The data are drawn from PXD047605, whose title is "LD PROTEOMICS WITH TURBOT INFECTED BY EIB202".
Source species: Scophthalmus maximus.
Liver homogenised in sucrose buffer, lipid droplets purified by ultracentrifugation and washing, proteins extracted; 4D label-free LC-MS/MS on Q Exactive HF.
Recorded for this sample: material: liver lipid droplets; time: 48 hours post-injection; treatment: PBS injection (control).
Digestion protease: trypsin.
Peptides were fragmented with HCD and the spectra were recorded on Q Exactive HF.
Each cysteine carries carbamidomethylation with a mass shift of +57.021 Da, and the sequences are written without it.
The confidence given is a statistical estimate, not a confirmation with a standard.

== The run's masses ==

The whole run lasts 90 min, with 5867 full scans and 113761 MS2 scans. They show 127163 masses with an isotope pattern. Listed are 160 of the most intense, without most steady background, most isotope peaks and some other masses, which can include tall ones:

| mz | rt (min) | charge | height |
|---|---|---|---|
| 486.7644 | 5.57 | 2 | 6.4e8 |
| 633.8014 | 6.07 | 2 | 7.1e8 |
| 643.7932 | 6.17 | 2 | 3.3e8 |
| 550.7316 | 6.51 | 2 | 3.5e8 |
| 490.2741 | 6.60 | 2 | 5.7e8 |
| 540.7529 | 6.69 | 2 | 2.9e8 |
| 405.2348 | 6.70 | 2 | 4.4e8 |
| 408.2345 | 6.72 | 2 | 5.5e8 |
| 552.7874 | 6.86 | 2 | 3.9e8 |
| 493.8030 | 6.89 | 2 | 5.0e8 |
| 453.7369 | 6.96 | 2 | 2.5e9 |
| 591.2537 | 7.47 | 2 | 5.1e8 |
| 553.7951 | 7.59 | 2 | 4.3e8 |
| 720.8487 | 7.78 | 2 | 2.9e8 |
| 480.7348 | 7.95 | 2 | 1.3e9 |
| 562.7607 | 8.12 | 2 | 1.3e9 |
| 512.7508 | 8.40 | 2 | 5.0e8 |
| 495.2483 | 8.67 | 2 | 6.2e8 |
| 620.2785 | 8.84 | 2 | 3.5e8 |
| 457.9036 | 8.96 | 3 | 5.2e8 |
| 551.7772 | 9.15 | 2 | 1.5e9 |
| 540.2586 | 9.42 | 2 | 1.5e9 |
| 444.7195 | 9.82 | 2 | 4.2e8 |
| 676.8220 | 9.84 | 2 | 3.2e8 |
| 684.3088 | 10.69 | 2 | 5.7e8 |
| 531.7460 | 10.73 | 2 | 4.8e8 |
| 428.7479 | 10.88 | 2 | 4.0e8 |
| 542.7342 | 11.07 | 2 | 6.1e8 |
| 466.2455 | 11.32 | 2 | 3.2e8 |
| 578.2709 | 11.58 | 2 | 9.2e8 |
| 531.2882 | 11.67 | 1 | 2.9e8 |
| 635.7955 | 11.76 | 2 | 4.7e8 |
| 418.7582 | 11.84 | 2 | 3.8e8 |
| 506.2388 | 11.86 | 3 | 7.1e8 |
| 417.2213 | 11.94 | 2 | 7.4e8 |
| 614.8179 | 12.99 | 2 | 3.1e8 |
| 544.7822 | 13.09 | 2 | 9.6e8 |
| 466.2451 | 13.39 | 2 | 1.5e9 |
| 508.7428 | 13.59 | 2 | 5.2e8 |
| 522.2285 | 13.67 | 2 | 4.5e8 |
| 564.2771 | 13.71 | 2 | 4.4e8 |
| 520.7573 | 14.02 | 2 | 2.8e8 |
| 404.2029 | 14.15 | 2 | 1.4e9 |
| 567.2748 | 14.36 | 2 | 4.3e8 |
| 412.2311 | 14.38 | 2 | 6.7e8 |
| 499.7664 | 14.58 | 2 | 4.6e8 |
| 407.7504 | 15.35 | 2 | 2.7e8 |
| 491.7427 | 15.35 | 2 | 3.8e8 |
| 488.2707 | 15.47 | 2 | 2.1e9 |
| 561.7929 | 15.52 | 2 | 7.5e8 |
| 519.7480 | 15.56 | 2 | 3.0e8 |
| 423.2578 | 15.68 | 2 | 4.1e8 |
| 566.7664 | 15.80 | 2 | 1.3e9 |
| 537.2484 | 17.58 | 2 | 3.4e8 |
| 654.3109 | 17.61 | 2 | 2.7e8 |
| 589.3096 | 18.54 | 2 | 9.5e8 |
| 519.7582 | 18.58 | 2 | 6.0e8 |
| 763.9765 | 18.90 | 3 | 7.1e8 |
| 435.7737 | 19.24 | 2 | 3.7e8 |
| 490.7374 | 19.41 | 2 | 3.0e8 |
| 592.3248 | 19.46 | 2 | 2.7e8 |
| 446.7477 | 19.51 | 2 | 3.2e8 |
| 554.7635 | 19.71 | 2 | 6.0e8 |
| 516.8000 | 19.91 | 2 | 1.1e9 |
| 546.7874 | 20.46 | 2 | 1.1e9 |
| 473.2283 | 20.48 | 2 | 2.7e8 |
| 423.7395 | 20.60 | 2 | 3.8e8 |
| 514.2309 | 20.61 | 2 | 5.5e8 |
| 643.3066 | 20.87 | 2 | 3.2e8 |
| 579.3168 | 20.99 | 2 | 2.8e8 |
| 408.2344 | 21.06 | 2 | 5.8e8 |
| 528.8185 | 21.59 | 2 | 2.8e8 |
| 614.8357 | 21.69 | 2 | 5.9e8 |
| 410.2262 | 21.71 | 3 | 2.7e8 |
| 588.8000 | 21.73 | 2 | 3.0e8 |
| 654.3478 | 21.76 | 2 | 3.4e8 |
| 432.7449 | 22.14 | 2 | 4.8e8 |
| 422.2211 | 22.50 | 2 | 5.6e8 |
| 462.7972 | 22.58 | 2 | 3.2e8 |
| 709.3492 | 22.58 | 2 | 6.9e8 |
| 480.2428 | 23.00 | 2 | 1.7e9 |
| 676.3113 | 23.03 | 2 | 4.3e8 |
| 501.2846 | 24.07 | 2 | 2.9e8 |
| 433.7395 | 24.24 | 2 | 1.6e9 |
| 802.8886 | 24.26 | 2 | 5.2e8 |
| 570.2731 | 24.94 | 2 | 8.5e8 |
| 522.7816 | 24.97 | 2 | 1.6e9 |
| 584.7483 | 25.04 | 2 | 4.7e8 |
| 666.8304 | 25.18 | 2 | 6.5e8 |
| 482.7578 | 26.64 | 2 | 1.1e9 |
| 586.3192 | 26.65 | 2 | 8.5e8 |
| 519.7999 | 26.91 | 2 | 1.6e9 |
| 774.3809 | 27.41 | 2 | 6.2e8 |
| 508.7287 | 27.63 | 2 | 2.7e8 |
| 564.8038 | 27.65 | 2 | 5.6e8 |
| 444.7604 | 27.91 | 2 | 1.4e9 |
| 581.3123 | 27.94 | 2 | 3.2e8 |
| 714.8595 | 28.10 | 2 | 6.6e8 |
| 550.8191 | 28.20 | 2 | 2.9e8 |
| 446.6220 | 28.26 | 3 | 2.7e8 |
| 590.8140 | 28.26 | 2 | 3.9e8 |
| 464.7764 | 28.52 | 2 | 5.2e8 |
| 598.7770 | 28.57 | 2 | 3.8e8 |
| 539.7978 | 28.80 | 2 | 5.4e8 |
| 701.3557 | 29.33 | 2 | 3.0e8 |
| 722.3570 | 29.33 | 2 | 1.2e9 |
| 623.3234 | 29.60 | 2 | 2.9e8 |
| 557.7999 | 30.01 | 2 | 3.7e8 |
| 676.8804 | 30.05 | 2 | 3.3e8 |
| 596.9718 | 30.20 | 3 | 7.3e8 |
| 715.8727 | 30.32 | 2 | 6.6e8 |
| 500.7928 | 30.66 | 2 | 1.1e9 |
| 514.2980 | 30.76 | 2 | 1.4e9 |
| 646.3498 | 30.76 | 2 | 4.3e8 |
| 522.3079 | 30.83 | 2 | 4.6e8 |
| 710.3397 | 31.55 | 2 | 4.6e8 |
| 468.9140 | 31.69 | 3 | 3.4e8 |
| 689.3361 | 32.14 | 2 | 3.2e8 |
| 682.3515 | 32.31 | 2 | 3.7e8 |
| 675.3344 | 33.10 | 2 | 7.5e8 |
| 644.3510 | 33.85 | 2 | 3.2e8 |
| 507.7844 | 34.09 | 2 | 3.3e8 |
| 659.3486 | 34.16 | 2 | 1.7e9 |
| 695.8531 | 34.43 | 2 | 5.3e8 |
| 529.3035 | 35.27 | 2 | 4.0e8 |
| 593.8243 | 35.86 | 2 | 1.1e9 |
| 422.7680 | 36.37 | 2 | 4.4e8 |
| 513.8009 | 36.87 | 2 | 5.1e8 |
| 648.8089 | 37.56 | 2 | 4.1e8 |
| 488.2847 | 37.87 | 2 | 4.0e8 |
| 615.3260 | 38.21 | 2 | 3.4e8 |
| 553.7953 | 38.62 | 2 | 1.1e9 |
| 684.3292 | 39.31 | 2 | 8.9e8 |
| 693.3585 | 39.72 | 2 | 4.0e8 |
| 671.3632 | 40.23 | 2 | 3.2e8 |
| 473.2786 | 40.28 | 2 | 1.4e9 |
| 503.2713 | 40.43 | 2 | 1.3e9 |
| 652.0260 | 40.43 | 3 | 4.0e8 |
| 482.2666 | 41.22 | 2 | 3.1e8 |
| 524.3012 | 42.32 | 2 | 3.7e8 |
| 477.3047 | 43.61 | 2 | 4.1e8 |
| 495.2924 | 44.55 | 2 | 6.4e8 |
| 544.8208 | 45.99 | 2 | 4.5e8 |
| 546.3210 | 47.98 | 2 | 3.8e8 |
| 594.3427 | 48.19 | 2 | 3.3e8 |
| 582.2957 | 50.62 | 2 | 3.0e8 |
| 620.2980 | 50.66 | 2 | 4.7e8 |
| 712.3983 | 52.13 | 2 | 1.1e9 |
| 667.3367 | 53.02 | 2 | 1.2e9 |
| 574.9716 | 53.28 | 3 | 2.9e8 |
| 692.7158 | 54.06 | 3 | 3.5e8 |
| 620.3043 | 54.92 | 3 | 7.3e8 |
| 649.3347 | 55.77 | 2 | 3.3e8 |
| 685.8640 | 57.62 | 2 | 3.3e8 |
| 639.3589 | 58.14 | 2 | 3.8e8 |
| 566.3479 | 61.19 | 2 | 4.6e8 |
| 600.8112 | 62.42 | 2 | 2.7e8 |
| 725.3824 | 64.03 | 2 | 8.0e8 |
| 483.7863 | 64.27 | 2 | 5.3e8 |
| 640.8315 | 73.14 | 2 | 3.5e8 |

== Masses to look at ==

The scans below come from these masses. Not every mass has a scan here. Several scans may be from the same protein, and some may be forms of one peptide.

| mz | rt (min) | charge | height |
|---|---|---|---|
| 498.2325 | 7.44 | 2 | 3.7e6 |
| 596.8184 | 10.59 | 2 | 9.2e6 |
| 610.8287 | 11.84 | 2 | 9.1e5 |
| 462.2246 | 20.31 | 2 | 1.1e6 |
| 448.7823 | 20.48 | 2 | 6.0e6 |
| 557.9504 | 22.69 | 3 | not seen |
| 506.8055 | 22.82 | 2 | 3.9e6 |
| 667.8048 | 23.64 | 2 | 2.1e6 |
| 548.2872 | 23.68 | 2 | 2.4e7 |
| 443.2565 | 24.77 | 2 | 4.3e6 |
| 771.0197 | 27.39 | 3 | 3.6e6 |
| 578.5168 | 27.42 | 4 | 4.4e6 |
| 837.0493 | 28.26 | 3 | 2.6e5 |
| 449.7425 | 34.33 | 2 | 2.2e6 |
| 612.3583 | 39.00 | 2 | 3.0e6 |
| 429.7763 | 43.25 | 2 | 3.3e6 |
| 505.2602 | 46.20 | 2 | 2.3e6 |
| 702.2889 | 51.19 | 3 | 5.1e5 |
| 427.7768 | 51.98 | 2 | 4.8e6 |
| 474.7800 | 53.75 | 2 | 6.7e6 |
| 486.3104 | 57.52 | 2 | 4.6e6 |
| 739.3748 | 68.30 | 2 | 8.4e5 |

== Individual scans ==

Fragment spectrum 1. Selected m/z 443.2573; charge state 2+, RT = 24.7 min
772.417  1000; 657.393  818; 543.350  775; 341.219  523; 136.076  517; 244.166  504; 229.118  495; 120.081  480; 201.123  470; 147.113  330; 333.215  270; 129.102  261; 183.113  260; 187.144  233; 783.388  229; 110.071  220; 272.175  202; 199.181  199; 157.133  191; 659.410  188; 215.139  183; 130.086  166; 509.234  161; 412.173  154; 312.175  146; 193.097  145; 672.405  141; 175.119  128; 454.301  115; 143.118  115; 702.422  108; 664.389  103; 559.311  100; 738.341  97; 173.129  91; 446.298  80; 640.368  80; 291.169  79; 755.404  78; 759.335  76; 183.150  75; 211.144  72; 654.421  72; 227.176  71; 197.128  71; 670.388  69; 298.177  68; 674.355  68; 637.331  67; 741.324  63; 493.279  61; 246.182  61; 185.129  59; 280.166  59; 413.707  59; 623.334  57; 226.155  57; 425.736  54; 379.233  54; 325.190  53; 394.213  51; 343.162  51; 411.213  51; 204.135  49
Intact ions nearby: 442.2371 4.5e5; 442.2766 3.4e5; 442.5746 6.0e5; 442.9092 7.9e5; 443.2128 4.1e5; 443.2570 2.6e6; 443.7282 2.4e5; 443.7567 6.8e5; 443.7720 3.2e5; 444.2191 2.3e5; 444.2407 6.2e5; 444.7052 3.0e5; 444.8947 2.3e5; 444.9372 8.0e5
Match: LDNPLSVK
Confidence: 95%
From: Protein transport protein Sec24D (SMAX5B_019482, A0A2U9B149)
Fragment assignments: y1-H2O 129.102; y1-NH3 130.086; y1 147.113; int PL-CO 183.150; a2 201.123; int PL 211.144; y4-NH3^2 215.139; b2 229.118; y2 246.182; int PLS-H2O 280.166; int PLS 298.177; int NPL 325.190; y3 333.215; b3 343.162; y4 446.298; y5 543.350; y6-NH3 640.368; y6 657.393; y7 772.417

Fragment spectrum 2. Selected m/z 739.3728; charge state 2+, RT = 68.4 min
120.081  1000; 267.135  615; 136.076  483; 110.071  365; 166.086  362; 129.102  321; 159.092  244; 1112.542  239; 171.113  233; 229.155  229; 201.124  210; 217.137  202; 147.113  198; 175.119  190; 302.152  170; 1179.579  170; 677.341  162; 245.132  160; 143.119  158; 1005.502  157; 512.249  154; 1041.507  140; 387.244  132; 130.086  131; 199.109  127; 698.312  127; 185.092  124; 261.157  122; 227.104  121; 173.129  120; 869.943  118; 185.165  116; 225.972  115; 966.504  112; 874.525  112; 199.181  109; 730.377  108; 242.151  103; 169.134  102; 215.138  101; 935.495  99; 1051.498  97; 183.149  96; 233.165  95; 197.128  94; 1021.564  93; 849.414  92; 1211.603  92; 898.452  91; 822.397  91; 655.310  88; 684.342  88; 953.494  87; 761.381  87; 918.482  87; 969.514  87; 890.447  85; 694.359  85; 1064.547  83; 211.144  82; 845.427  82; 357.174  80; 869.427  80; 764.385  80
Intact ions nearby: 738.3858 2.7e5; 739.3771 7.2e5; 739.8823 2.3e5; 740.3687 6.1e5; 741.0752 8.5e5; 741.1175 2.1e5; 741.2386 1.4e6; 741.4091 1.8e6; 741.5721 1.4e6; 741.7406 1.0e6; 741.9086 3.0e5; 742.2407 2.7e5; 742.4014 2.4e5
Match: IMGIVDPNGSGAVTF
Confidence: 99%
From: Actinin alpha 4 (SMAX5B_019938, A0A2U9B3V7)
Fragment assignments: imm. F 120.081; y1 166.086; a2 217.137; b2 245.132; y2 267.135; b3 302.152; precursor-H2O^2 730.377; y9 849.414; b11 1041.507; b12 1112.542; b13 1211.603

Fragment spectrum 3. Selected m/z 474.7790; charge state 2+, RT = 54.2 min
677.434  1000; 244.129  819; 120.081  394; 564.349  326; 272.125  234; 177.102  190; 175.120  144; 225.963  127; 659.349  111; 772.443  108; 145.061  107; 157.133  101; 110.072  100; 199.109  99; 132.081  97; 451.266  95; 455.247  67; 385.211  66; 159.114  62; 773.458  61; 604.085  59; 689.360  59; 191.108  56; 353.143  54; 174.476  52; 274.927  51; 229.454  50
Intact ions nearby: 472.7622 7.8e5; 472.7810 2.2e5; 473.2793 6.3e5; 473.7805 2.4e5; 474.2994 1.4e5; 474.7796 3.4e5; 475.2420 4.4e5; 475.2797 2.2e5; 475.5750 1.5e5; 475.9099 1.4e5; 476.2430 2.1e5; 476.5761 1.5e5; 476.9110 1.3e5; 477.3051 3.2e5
Match: SPSLLLYR
Confidence: 95%
From: Phosphoinositide phospholipase C (F2P81_022315, A0A6A4S4J9)
Fragment assignments: y1 175.120; a3 244.129; b3 272.125; b4 385.211; y3 451.266; y4 564.349; y5 677.434

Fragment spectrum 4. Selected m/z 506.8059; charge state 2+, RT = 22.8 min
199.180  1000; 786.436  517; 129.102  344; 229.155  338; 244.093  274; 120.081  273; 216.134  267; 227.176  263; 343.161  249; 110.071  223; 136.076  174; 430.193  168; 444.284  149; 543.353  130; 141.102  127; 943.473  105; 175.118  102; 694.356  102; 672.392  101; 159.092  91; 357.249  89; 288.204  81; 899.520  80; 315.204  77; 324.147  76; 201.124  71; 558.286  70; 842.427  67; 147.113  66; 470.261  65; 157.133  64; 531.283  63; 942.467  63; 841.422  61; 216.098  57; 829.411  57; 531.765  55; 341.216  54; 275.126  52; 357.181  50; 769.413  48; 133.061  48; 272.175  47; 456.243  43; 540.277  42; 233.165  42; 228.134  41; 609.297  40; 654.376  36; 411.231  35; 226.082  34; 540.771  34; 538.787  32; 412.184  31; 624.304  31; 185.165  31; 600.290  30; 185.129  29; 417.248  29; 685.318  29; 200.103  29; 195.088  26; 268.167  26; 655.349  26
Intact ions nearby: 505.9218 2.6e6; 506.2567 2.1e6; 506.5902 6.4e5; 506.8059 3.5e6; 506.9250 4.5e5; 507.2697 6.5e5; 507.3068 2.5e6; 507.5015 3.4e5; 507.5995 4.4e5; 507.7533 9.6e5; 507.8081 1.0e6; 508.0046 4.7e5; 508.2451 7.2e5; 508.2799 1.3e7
Match: unidentified

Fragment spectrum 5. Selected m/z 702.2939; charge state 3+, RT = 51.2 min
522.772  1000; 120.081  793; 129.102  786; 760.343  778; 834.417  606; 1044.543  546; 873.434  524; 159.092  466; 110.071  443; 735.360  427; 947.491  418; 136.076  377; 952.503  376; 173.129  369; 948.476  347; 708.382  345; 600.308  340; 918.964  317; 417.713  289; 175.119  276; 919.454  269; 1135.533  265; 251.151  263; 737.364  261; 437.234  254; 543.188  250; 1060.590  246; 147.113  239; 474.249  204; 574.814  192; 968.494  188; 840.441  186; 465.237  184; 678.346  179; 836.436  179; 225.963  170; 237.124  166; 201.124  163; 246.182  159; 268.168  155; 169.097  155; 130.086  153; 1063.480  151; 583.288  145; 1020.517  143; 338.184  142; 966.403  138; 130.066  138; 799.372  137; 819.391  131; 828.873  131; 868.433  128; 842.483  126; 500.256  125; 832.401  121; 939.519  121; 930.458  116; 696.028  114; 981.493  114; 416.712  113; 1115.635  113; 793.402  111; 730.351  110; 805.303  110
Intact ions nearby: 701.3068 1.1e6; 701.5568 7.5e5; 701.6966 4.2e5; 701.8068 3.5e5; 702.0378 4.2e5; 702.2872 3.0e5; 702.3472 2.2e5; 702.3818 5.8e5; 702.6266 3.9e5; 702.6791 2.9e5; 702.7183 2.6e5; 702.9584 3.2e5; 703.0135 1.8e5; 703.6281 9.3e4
Match: SM[+15.9949]HGGSSYM[+15.9949]DFLCYVYR
Confidence: 90%
From: Protein transport protein Sec24D (SMAX5B_019482, A0A2U9B149)
Fragment assignments: imm. H 110.071; imm. F 120.081; imm. Y 136.076; y1 175.119; y2 338.184; b10^2 543.188; y4-NH3 583.288; y4 600.308; y5 760.343; b8-H2O 805.303; y6 873.434; y7 1020.517; y8 1135.533

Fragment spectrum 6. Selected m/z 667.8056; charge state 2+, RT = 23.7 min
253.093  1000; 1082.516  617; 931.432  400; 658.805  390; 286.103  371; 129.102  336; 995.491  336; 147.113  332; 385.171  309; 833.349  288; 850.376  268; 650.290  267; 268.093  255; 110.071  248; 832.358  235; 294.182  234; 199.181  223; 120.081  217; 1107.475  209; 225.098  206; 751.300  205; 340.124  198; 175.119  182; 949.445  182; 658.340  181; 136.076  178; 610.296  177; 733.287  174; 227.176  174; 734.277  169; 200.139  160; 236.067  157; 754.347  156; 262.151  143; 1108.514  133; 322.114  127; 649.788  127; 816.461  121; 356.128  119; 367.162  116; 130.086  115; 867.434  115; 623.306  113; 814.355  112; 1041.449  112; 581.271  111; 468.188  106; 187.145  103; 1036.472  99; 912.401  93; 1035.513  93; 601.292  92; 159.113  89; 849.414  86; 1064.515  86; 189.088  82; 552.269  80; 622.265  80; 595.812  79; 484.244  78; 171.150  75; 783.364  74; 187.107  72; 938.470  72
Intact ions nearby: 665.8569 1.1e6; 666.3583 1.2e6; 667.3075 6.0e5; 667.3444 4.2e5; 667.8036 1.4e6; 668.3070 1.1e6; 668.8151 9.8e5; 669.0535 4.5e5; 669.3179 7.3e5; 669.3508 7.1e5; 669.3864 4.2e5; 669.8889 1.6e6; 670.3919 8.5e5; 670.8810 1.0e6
Match: DHSGALMAEEFK
Confidence: 99%
From: Actinin alpha 4 (SMAX5B_019938, A0A2U9B3V7)
Fragment assignments: imm. H 110.071; imm. F 120.081; y1-H2O 129.102; y1-NH3 130.086; y1 147.113; a2 225.098; b2 253.093; y2 294.182; b3-H2O 322.114; b3 340.124; b5 468.188; y4 552.269; b6 581.271; y11-H2O^2 601.292; y11^2 610.296; y5 623.306; precursor-H2O^2 658.805; y6 754.347; y7-H2O 849.414; y7 867.434; b9 912.401; y8 938.470; y9 995.491; b10 1041.449; y10-H2O 1064.515; y10 1082.516

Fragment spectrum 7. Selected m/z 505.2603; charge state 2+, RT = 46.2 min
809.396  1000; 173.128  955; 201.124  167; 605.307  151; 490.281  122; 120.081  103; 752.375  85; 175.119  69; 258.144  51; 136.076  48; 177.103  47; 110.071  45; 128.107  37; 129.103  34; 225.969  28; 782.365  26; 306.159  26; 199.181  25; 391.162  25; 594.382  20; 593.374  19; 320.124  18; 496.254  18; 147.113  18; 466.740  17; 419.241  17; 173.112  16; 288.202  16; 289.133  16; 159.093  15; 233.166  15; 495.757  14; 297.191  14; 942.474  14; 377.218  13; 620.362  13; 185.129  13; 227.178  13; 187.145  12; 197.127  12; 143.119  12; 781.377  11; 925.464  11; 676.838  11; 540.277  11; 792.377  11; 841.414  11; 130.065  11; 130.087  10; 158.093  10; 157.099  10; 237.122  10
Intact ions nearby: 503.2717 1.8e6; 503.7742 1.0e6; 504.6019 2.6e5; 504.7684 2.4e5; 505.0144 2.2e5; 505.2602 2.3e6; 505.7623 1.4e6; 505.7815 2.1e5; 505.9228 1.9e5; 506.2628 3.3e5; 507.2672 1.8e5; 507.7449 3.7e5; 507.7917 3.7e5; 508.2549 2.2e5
Match: SIGFDAIMR
Confidence: 99%
From: Protein transport protein Sec24D (SMAX5B_019482, A0A2U9B149)
Fragment assignments: imm. F 120.081; y1-NH3 158.093; a2 173.128; y1 175.119; int AI 185.129; b2 201.124; b3 258.144; y2-NH3 289.133; y2 306.159; int GFD 320.124; int GFDA 391.162; y3 419.241; y4 490.281; precursor-H2O^2 496.254; y5 605.307; y6 752.375; y7-NH3 792.377; y7 809.396

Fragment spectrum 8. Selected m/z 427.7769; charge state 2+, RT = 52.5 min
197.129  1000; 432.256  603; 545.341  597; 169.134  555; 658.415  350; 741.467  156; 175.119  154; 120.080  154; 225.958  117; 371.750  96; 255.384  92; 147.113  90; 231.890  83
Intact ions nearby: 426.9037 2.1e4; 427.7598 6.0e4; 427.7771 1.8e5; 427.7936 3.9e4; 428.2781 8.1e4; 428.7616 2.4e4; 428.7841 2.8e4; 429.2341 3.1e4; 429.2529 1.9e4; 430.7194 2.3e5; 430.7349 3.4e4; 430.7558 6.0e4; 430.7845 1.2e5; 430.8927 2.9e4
Match: VPLLKER
Confidence: 70%
Other contenders: PVIKIER (5%)
From: Phosphoinositide phospholipase C (F2P81_022315, A0A6A4S4J9), if the peptide is right
Fragment assignments, taking the likeliest candidate: a2 169.134; y1 175.119; b2 197.129; y3 432.256; y4 545.341

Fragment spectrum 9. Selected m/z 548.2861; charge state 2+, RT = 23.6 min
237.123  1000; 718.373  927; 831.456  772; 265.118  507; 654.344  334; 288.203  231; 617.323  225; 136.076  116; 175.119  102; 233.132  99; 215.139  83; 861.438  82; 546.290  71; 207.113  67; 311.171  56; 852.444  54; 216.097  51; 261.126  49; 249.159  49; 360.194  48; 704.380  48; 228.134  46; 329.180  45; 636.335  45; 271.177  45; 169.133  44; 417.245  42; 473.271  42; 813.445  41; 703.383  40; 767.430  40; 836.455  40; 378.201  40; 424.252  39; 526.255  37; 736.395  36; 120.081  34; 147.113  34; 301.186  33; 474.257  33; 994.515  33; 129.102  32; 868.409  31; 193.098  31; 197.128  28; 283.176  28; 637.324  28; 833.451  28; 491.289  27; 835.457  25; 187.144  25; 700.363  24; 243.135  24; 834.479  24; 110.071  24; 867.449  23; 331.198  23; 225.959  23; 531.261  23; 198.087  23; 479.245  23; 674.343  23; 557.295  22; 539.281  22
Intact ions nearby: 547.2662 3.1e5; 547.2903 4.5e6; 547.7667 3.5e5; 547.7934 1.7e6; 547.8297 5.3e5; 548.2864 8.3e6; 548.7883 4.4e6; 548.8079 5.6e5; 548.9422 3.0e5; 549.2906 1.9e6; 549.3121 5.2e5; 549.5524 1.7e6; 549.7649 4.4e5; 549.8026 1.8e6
Match: TYITAEELR
Confidence: 99%
From: Actinin alpha 4 (SMAX5B_019938, A0A2U9B3V7)
Fragment assignments: imm. Y 136.076; y1 175.119; int IT-CO 187.144; int IT-H2O 197.128; int IT 215.139; a2 237.123; int EL 243.135; b2 265.118; y2-NH3 271.177; y2 288.203; b3-H2O 360.194; b3 378.201; y3 417.245; b4 479.245; precursor-H2O^2 539.281; y4 546.290; y5 617.323; y6-H2O 700.363; y6 718.373; y7-H2O 813.445; y7 831.456; y8 994.515

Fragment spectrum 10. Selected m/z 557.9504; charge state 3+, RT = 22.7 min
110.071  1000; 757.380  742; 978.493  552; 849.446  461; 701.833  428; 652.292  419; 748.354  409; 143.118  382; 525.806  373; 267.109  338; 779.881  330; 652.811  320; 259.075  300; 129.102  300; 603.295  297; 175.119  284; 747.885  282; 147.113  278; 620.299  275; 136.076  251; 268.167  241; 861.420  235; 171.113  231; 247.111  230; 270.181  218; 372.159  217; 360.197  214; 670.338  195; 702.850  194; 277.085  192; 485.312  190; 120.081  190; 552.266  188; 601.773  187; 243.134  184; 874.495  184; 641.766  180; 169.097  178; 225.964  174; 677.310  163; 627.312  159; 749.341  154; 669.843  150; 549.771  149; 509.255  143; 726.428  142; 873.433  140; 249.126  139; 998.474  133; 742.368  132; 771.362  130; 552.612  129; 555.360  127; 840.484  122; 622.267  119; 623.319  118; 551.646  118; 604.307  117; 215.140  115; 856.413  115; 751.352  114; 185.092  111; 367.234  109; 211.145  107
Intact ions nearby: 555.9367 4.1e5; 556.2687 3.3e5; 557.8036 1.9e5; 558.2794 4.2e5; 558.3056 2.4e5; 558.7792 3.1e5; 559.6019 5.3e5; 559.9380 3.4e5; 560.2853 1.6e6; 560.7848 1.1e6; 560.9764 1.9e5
Match: LGVVTGM[+15.9949]HLAEVCNR
Confidence: 99%
From: Putative natural resistance-associated macrophage protein 2-like (SMAX5B_014605, A0A2U9C214)
Fragment assignments: imm. H 110.071; a2 143.118; b2 171.113; y1 175.119; b3 270.181; precursor-NH3^3 552.266; y10^2 601.773; y11-CH4SO^2 620.299; y11^2 652.292; y5 677.310; y12^2 701.833; y13-H2O^2 742.368; y6 748.354; y13^2 751.352; y14-NH3^2 771.362; y14^2 779.881; y7 861.420; y8 998.474

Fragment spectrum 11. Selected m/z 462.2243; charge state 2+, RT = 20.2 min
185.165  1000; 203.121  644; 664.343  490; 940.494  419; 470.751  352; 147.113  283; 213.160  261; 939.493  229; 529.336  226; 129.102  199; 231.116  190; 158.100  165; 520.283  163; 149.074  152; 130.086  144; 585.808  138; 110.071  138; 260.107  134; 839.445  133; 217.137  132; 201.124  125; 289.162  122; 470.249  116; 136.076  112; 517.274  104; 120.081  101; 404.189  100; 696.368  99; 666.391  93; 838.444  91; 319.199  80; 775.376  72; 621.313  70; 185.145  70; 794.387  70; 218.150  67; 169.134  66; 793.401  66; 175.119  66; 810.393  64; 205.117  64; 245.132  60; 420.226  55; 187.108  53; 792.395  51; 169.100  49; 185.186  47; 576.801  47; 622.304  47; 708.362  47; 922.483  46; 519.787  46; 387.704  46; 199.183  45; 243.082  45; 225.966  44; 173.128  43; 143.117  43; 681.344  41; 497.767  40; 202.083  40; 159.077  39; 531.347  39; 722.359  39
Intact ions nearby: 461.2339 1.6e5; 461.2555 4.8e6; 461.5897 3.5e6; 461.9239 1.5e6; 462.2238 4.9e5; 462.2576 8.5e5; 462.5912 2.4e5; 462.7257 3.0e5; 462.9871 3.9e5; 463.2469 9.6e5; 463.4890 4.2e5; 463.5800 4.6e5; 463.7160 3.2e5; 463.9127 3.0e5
Match: MQFIDGGR
Confidence: 99%
From: Protein transport protein Sec24D (SMAX5B_019482, A0A2U9B149)
Fragment assignments: imm. F 120.081; y1 175.119; b2-NH3 243.082; b2 260.107; y3 289.162; y4 404.189; y5 517.274; y6 664.343; y7-NH3 775.376; y7 792.395

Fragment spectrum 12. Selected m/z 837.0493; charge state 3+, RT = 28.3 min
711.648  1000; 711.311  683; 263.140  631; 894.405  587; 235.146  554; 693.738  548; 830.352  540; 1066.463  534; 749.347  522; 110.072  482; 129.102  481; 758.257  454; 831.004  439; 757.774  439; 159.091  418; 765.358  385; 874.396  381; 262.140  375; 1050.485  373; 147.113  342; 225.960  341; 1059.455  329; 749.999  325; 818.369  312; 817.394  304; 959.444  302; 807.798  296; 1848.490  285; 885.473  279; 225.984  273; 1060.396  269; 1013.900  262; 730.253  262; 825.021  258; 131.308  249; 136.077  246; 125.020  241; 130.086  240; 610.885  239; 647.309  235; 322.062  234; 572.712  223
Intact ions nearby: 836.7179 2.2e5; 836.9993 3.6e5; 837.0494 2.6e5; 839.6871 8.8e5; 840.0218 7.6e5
Match: not identified

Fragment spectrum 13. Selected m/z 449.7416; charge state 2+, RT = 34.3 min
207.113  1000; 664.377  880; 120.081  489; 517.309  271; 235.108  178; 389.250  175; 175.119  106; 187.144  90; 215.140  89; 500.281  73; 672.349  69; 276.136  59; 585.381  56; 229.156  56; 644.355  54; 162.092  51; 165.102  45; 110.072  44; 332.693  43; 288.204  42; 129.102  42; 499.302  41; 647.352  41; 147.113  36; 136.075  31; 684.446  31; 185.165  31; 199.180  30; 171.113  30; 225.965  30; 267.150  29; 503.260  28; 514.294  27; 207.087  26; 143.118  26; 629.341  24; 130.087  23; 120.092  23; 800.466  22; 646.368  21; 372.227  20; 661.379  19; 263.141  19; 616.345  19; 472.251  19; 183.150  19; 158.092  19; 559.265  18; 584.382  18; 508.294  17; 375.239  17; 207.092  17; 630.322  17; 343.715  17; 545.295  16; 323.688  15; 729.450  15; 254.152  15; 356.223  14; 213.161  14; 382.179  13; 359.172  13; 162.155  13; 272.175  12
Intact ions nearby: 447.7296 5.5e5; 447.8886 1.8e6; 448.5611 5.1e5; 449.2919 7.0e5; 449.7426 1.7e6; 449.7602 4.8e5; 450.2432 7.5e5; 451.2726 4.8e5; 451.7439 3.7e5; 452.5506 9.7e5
Match: SFFQTLR
Confidence: 99%
From: Solute carrier family 25 member 36b (LOC118299215, A0A8D3BV88)
Fragment assignments: imm. F 120.081; y1-NH3 158.092; y1 175.119; int TL-CO 187.144; a2 207.113; int TL 215.140; b2 235.108; int FQ 276.136; y2 288.204; y5-H2O^2 323.688; y5^2 332.693; y3-NH3 372.227; b3 382.179; y3 389.250; y4-H2O 499.302; y4-NH3 500.281; y4 517.309; y5-H2O 646.368; y5-NH3 647.352; y5 664.377

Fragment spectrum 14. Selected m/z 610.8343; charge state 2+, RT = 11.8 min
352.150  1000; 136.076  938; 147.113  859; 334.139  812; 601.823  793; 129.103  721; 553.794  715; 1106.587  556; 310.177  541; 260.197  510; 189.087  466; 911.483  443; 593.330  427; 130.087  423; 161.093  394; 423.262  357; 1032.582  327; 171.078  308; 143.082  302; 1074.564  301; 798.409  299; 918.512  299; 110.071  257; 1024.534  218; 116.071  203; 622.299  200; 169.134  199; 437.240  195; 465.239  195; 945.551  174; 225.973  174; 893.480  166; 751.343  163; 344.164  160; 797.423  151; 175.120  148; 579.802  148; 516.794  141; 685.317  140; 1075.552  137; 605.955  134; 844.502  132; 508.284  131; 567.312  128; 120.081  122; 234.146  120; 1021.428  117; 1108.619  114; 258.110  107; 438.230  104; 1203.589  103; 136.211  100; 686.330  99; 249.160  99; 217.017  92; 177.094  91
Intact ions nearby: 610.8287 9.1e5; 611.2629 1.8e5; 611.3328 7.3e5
Match: not identified

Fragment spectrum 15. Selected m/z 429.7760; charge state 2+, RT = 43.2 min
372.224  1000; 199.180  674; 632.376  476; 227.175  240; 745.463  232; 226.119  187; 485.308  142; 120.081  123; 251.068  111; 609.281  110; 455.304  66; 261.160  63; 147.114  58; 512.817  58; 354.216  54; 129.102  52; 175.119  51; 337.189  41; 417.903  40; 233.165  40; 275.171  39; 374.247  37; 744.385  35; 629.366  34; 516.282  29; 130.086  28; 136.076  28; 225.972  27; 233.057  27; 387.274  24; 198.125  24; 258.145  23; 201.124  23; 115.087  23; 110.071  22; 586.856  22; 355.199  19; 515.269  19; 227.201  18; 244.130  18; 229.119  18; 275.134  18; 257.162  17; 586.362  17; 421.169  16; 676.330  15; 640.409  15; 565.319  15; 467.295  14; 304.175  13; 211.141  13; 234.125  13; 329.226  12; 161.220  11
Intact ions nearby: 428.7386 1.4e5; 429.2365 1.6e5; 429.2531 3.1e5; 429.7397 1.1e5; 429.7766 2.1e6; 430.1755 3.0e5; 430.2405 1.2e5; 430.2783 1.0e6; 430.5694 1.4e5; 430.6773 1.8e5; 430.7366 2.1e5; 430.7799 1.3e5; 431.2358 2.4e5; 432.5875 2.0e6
Match: ILFLPQK
Confidence: 99%
From: Protein transport protein Sec24D (SMAX5B_019482, A0A2U9B149)
Fragment assignments: imm. F 120.081; y1-H2O 129.102; y1-NH3 130.086; y1 147.114; int PQ-CO 198.125; a2 199.180; int PQ 226.119; b2 227.175; int LF-CO 233.165; y2-H2O 257.162; y2-NH3 258.145; int LF 261.160; y2 275.171; y3-H2O 354.216; y3-NH3 355.199; y3 372.224; b3 374.247; y4-H2O 467.295; y4 485.308; y5 632.376; y6 745.463

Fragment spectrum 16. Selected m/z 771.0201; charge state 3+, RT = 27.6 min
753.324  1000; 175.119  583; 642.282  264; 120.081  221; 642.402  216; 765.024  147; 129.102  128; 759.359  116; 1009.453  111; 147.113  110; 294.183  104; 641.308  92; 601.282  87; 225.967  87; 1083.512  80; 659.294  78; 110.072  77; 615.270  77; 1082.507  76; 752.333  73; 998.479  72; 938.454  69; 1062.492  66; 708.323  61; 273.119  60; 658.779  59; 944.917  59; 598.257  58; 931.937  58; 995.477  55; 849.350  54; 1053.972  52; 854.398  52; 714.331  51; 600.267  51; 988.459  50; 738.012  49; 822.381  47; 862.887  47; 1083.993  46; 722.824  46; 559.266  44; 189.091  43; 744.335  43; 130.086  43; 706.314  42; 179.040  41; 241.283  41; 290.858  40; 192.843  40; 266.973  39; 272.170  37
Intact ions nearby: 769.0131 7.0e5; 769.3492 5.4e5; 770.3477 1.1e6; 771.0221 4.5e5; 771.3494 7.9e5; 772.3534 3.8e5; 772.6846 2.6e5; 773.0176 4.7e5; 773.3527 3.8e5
Against scan 6, this peptide measures about 976.44 Da heavier. Recurring here: that scan's y1, y2, y8, y9 and y10.
Match: TSFNHFDKDHSGALMAEEFK
Confidence: 99%
From: Actinin alpha 4 (SMAX5B_019938, A0A2U9B3V7)
Fragment assignments: imm. H 110.072; imm. F 120.081; y1-H2O 129.102; y1-NH3 130.086; y1 147.113; b2 189.091; y2 294.183; y11-H2O^2 601.282; b10^2 615.270; b11^2 658.779; y12-NH3^2 659.294; y18^3 708.323; b13^2 722.824; precursor-H2O^3 765.024; b7 849.350; y15-NH3^2 854.398; y15^2 862.887; y8 938.454; b17^2 944.917; y17^2 988.459; y9 995.477; b18^2 1009.453; y10 1082.507; y10+i 1083.512

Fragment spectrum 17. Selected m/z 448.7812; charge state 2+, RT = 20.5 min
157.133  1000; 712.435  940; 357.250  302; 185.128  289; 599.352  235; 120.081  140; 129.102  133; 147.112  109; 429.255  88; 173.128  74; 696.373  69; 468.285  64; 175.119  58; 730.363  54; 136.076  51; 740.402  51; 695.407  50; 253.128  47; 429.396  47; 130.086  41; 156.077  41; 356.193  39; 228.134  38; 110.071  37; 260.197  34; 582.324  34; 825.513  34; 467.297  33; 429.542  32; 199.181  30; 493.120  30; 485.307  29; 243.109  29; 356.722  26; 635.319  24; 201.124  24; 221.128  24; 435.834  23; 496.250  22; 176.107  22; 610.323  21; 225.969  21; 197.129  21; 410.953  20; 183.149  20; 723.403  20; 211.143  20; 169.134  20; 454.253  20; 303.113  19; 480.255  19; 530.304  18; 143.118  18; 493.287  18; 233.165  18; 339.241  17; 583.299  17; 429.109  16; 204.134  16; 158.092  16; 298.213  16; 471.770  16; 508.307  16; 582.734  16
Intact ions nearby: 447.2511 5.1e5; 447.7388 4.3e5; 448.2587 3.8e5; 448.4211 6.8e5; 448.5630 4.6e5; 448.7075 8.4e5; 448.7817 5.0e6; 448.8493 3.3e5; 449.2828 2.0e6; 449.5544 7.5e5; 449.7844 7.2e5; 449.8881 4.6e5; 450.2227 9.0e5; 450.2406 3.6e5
Match: AILNQPLK
Confidence: 99%
From: Protein transport protein Sec24D (SMAX5B_019482, A0A2U9B149)
Fragment assignments: y1-H2O 129.102; y1-NH3 130.086; y1 147.112; a2 157.133; int PL-CO 183.149; b2 185.128; int PL 211.143; int LN 228.134; int NQ 243.109; y2 260.197; b3 298.213; y3-H2O 339.241; int LNQ 356.193; y6^2 356.722; y3 357.250; y4-H2O 467.297; y4-NH3 468.285; y4 485.307; y5-NH3 582.324; y5 599.352; y6-NH3 695.407; y6 712.435; y7 825.513

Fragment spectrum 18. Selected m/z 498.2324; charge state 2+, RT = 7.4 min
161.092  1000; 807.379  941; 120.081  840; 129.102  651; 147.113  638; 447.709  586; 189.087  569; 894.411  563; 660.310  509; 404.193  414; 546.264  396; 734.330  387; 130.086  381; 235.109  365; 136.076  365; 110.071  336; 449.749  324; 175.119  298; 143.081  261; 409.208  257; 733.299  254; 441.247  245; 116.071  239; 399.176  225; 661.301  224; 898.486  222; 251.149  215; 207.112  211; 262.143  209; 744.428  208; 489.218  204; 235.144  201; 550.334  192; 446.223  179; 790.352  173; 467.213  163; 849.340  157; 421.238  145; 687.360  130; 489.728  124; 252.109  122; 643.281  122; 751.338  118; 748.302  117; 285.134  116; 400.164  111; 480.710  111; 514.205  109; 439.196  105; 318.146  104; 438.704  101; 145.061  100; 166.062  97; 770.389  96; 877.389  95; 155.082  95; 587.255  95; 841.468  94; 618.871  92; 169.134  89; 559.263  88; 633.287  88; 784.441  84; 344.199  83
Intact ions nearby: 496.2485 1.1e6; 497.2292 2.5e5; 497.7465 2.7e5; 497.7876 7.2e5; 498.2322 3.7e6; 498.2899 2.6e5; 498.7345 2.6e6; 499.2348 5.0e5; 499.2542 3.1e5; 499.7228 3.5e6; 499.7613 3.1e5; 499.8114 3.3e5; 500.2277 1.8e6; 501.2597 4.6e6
Match: TSFNHFDK
Confidence: 99%
From: Actinin alpha 4 (SMAX5B_019938, A0A2U9B3V7)
Fragment assignments: imm. H 110.071; imm. F 120.081; y1-H2O 129.102; y1-NH3 130.086; y1 147.113; a2 161.092; b2 189.087; int SF-CO 207.112; int SF 235.109; int NH 252.109; y2 262.143; int HF 285.134; b3-H2O 318.146; int FNH 399.176; int HFD 400.164; y6^2 404.193; y3 409.208; y7-H2O^2 438.704; y7-NH3^2 439.196; y7^2 447.709; int NHFD 514.205; y4 546.264; a5 559.263; b5 587.255; y5-NH3 643.281; y5 660.310; b6 734.330; y6-NH3 790.352; y6 807.379; y7-NH3 877.389; y7 894.411

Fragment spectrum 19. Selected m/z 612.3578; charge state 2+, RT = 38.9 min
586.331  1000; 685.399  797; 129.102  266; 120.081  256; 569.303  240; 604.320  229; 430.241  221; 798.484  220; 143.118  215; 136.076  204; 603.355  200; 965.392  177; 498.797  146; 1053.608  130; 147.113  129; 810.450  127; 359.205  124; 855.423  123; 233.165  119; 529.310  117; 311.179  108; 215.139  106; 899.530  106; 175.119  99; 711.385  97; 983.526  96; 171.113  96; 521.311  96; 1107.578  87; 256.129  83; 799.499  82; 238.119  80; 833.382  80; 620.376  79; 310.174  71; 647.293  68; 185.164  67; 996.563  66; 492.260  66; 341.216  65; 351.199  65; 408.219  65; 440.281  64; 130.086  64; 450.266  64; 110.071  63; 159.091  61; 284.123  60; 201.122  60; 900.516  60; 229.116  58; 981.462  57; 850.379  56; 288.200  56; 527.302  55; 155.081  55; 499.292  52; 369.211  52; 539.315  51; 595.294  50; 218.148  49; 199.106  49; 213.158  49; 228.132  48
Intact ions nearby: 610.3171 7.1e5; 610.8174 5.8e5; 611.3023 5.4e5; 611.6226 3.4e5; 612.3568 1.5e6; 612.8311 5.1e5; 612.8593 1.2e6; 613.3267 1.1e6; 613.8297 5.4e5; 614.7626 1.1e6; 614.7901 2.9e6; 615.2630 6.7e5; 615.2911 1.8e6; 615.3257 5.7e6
Match: GLGPTLVGVAPSR
Confidence: 99%
From: Solute carrier family 25 member 36b (LOC118299215, A0A8D3BV88)
Fragment assignments: a2 143.118; int GP 155.081; b2 171.113; y1 175.119; int LV-CO 185.164; int PT 199.106; int LV 213.158; int TL 215.139; b3 228.132; int GPT-H2O 238.119; int GPT 256.129; y3 359.205; int LGPT 369.211; b5-H2O 408.219; y4 430.241; y9^2 450.266; y10^2 498.797; b6-H2O 521.311; y11^2 527.302; y5 529.310; b6 539.315; y6-NH3 569.303; y6 586.331; precursor-H2O^2 603.355; b7-H2O 620.376; y7 685.399; y8 798.484; y9 899.530; y11 1053.608

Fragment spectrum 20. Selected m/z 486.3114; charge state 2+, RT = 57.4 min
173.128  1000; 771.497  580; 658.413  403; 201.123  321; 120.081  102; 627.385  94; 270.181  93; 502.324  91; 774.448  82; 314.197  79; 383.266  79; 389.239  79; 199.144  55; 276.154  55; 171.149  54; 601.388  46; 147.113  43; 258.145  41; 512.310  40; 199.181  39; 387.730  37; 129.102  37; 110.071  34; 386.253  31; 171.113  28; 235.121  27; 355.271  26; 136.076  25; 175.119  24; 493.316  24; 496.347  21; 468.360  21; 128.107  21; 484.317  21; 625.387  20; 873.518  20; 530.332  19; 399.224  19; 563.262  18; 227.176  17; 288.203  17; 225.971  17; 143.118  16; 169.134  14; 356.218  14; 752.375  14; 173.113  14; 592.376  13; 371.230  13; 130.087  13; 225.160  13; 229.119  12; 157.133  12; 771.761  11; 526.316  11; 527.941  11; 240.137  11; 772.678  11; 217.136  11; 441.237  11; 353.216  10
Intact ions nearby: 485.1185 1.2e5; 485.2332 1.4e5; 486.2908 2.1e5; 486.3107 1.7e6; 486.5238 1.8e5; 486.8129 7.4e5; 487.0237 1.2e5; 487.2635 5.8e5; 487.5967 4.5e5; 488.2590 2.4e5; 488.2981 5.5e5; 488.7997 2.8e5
Match: SIIGVLLEK
Confidence: 99%
From: Protein transport protein Sec24D (SMAX5B_019482, A0A2U9B149)
Fragment assignments: y1-H2O 129.102; y1-NH3 130.087; int IG-CO 143.118; y1 147.113; int IG 171.113; a2 173.128; int II-CO 199.181; b2 201.123; int II 227.176; y2-H2O 258.145; int IGV 270.181; y2 276.154; b4-H2O 353.216; int LLE 356.218; b4 371.230; int IIGV 383.266; y7^2 386.253; y3 389.239; y4-H2O 484.317; y4 502.324; y5 601.388; y6 658.413; y7 771.497

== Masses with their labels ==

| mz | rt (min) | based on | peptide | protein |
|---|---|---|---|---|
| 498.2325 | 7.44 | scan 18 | TSFNHFDK | Actinin alpha 4 (A0A2U9B3V7) |
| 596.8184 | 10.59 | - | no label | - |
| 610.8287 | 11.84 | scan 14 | no label | - |
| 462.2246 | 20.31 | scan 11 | MQFIDGGR | Protein transport protein Sec24D (A0A2U9B149) |
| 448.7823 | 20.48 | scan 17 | AILNQPLK | Protein transport protein Sec24D (A0A2U9B149) |
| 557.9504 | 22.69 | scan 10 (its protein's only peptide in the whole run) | LGVVTGM[+15.9949]HLAEVCNR | Putative natural resistance-associated macrophage protein 2-like (A0A2U9C214) (rests on one peptide) |
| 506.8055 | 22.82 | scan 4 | no label | - |
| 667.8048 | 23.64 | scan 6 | DHSGALMAEEFK | Actinin alpha 4 (A0A2U9B3V7) |
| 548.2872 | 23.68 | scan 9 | TYITAEELR | Actinin alpha 4 (A0A2U9B3V7) |
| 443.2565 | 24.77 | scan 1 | LDNPLSVK | Protein transport protein Sec24D (A0A2U9B149) |
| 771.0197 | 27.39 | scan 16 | TSFNHFDKDHSGALMAEEFK | Actinin alpha 4 (A0A2U9B3V7) |
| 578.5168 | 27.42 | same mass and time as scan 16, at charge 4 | TSFNHFDKDHSGALMAEEFK | Actinin alpha 4 (A0A2U9B3V7) |
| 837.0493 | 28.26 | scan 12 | no label | - |
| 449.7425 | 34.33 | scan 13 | SFFQTLR | Solute carrier family 25 member 36b (A0A8D3BV88) |
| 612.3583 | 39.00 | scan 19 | GLGPTLVGVAPSR | Solute carrier family 25 member 36b (A0A8D3BV88) |
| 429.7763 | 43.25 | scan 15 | ILFLPQK | Protein transport protein Sec24D (A0A2U9B149) |
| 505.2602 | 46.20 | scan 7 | SIGFDAIMR | Protein transport protein Sec24D (A0A2U9B149) |
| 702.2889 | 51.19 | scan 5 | SM[+15.9949]HGGSSYM[+15.9949]DFLCYVYR | Protein transport protein Sec24D (A0A2U9B149) |
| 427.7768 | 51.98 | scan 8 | VPLLKER (uncertain) | Phosphoinositide phospholipase C (A0A6A4S4J9), if the peptide is right |
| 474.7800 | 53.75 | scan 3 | SPSLLLYR | Phosphoinositide phospholipase C (A0A6A4S4J9) |
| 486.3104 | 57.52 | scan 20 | SIIGVLLEK | Protein transport protein Sec24D (A0A2U9B149) |
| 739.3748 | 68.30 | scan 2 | IMGIVDPNGSGAVTF | Actinin alpha 4 (A0A2U9B3V7) |

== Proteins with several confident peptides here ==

- Scans 1, 5, 7, 11, 15, 17 and 20: 7 peptides of Protein transport protein Sec24D (SMAX5B_019482, A0A2U9B149). These scans cover residues 373-380, 608-614, 683-691, 795-802, 961-968, 971-979 and 1008-1024 of its 1031 residues.
- Scans 2, 6, 9, 16 and 18: 5 peptides of Actinin alpha 4 (SMAX5B_019938, A0A2U9B3V7). These scans cover residues 760-779, 802-816 and 848-856 of its 899 residues.
- Scans 13 and 19: 2 peptides of Solute carrier family 25 member 36b (LOC118299215, A0A8D3BV88). These scans cover residues 140-152 and 320-326 of its 416 residues.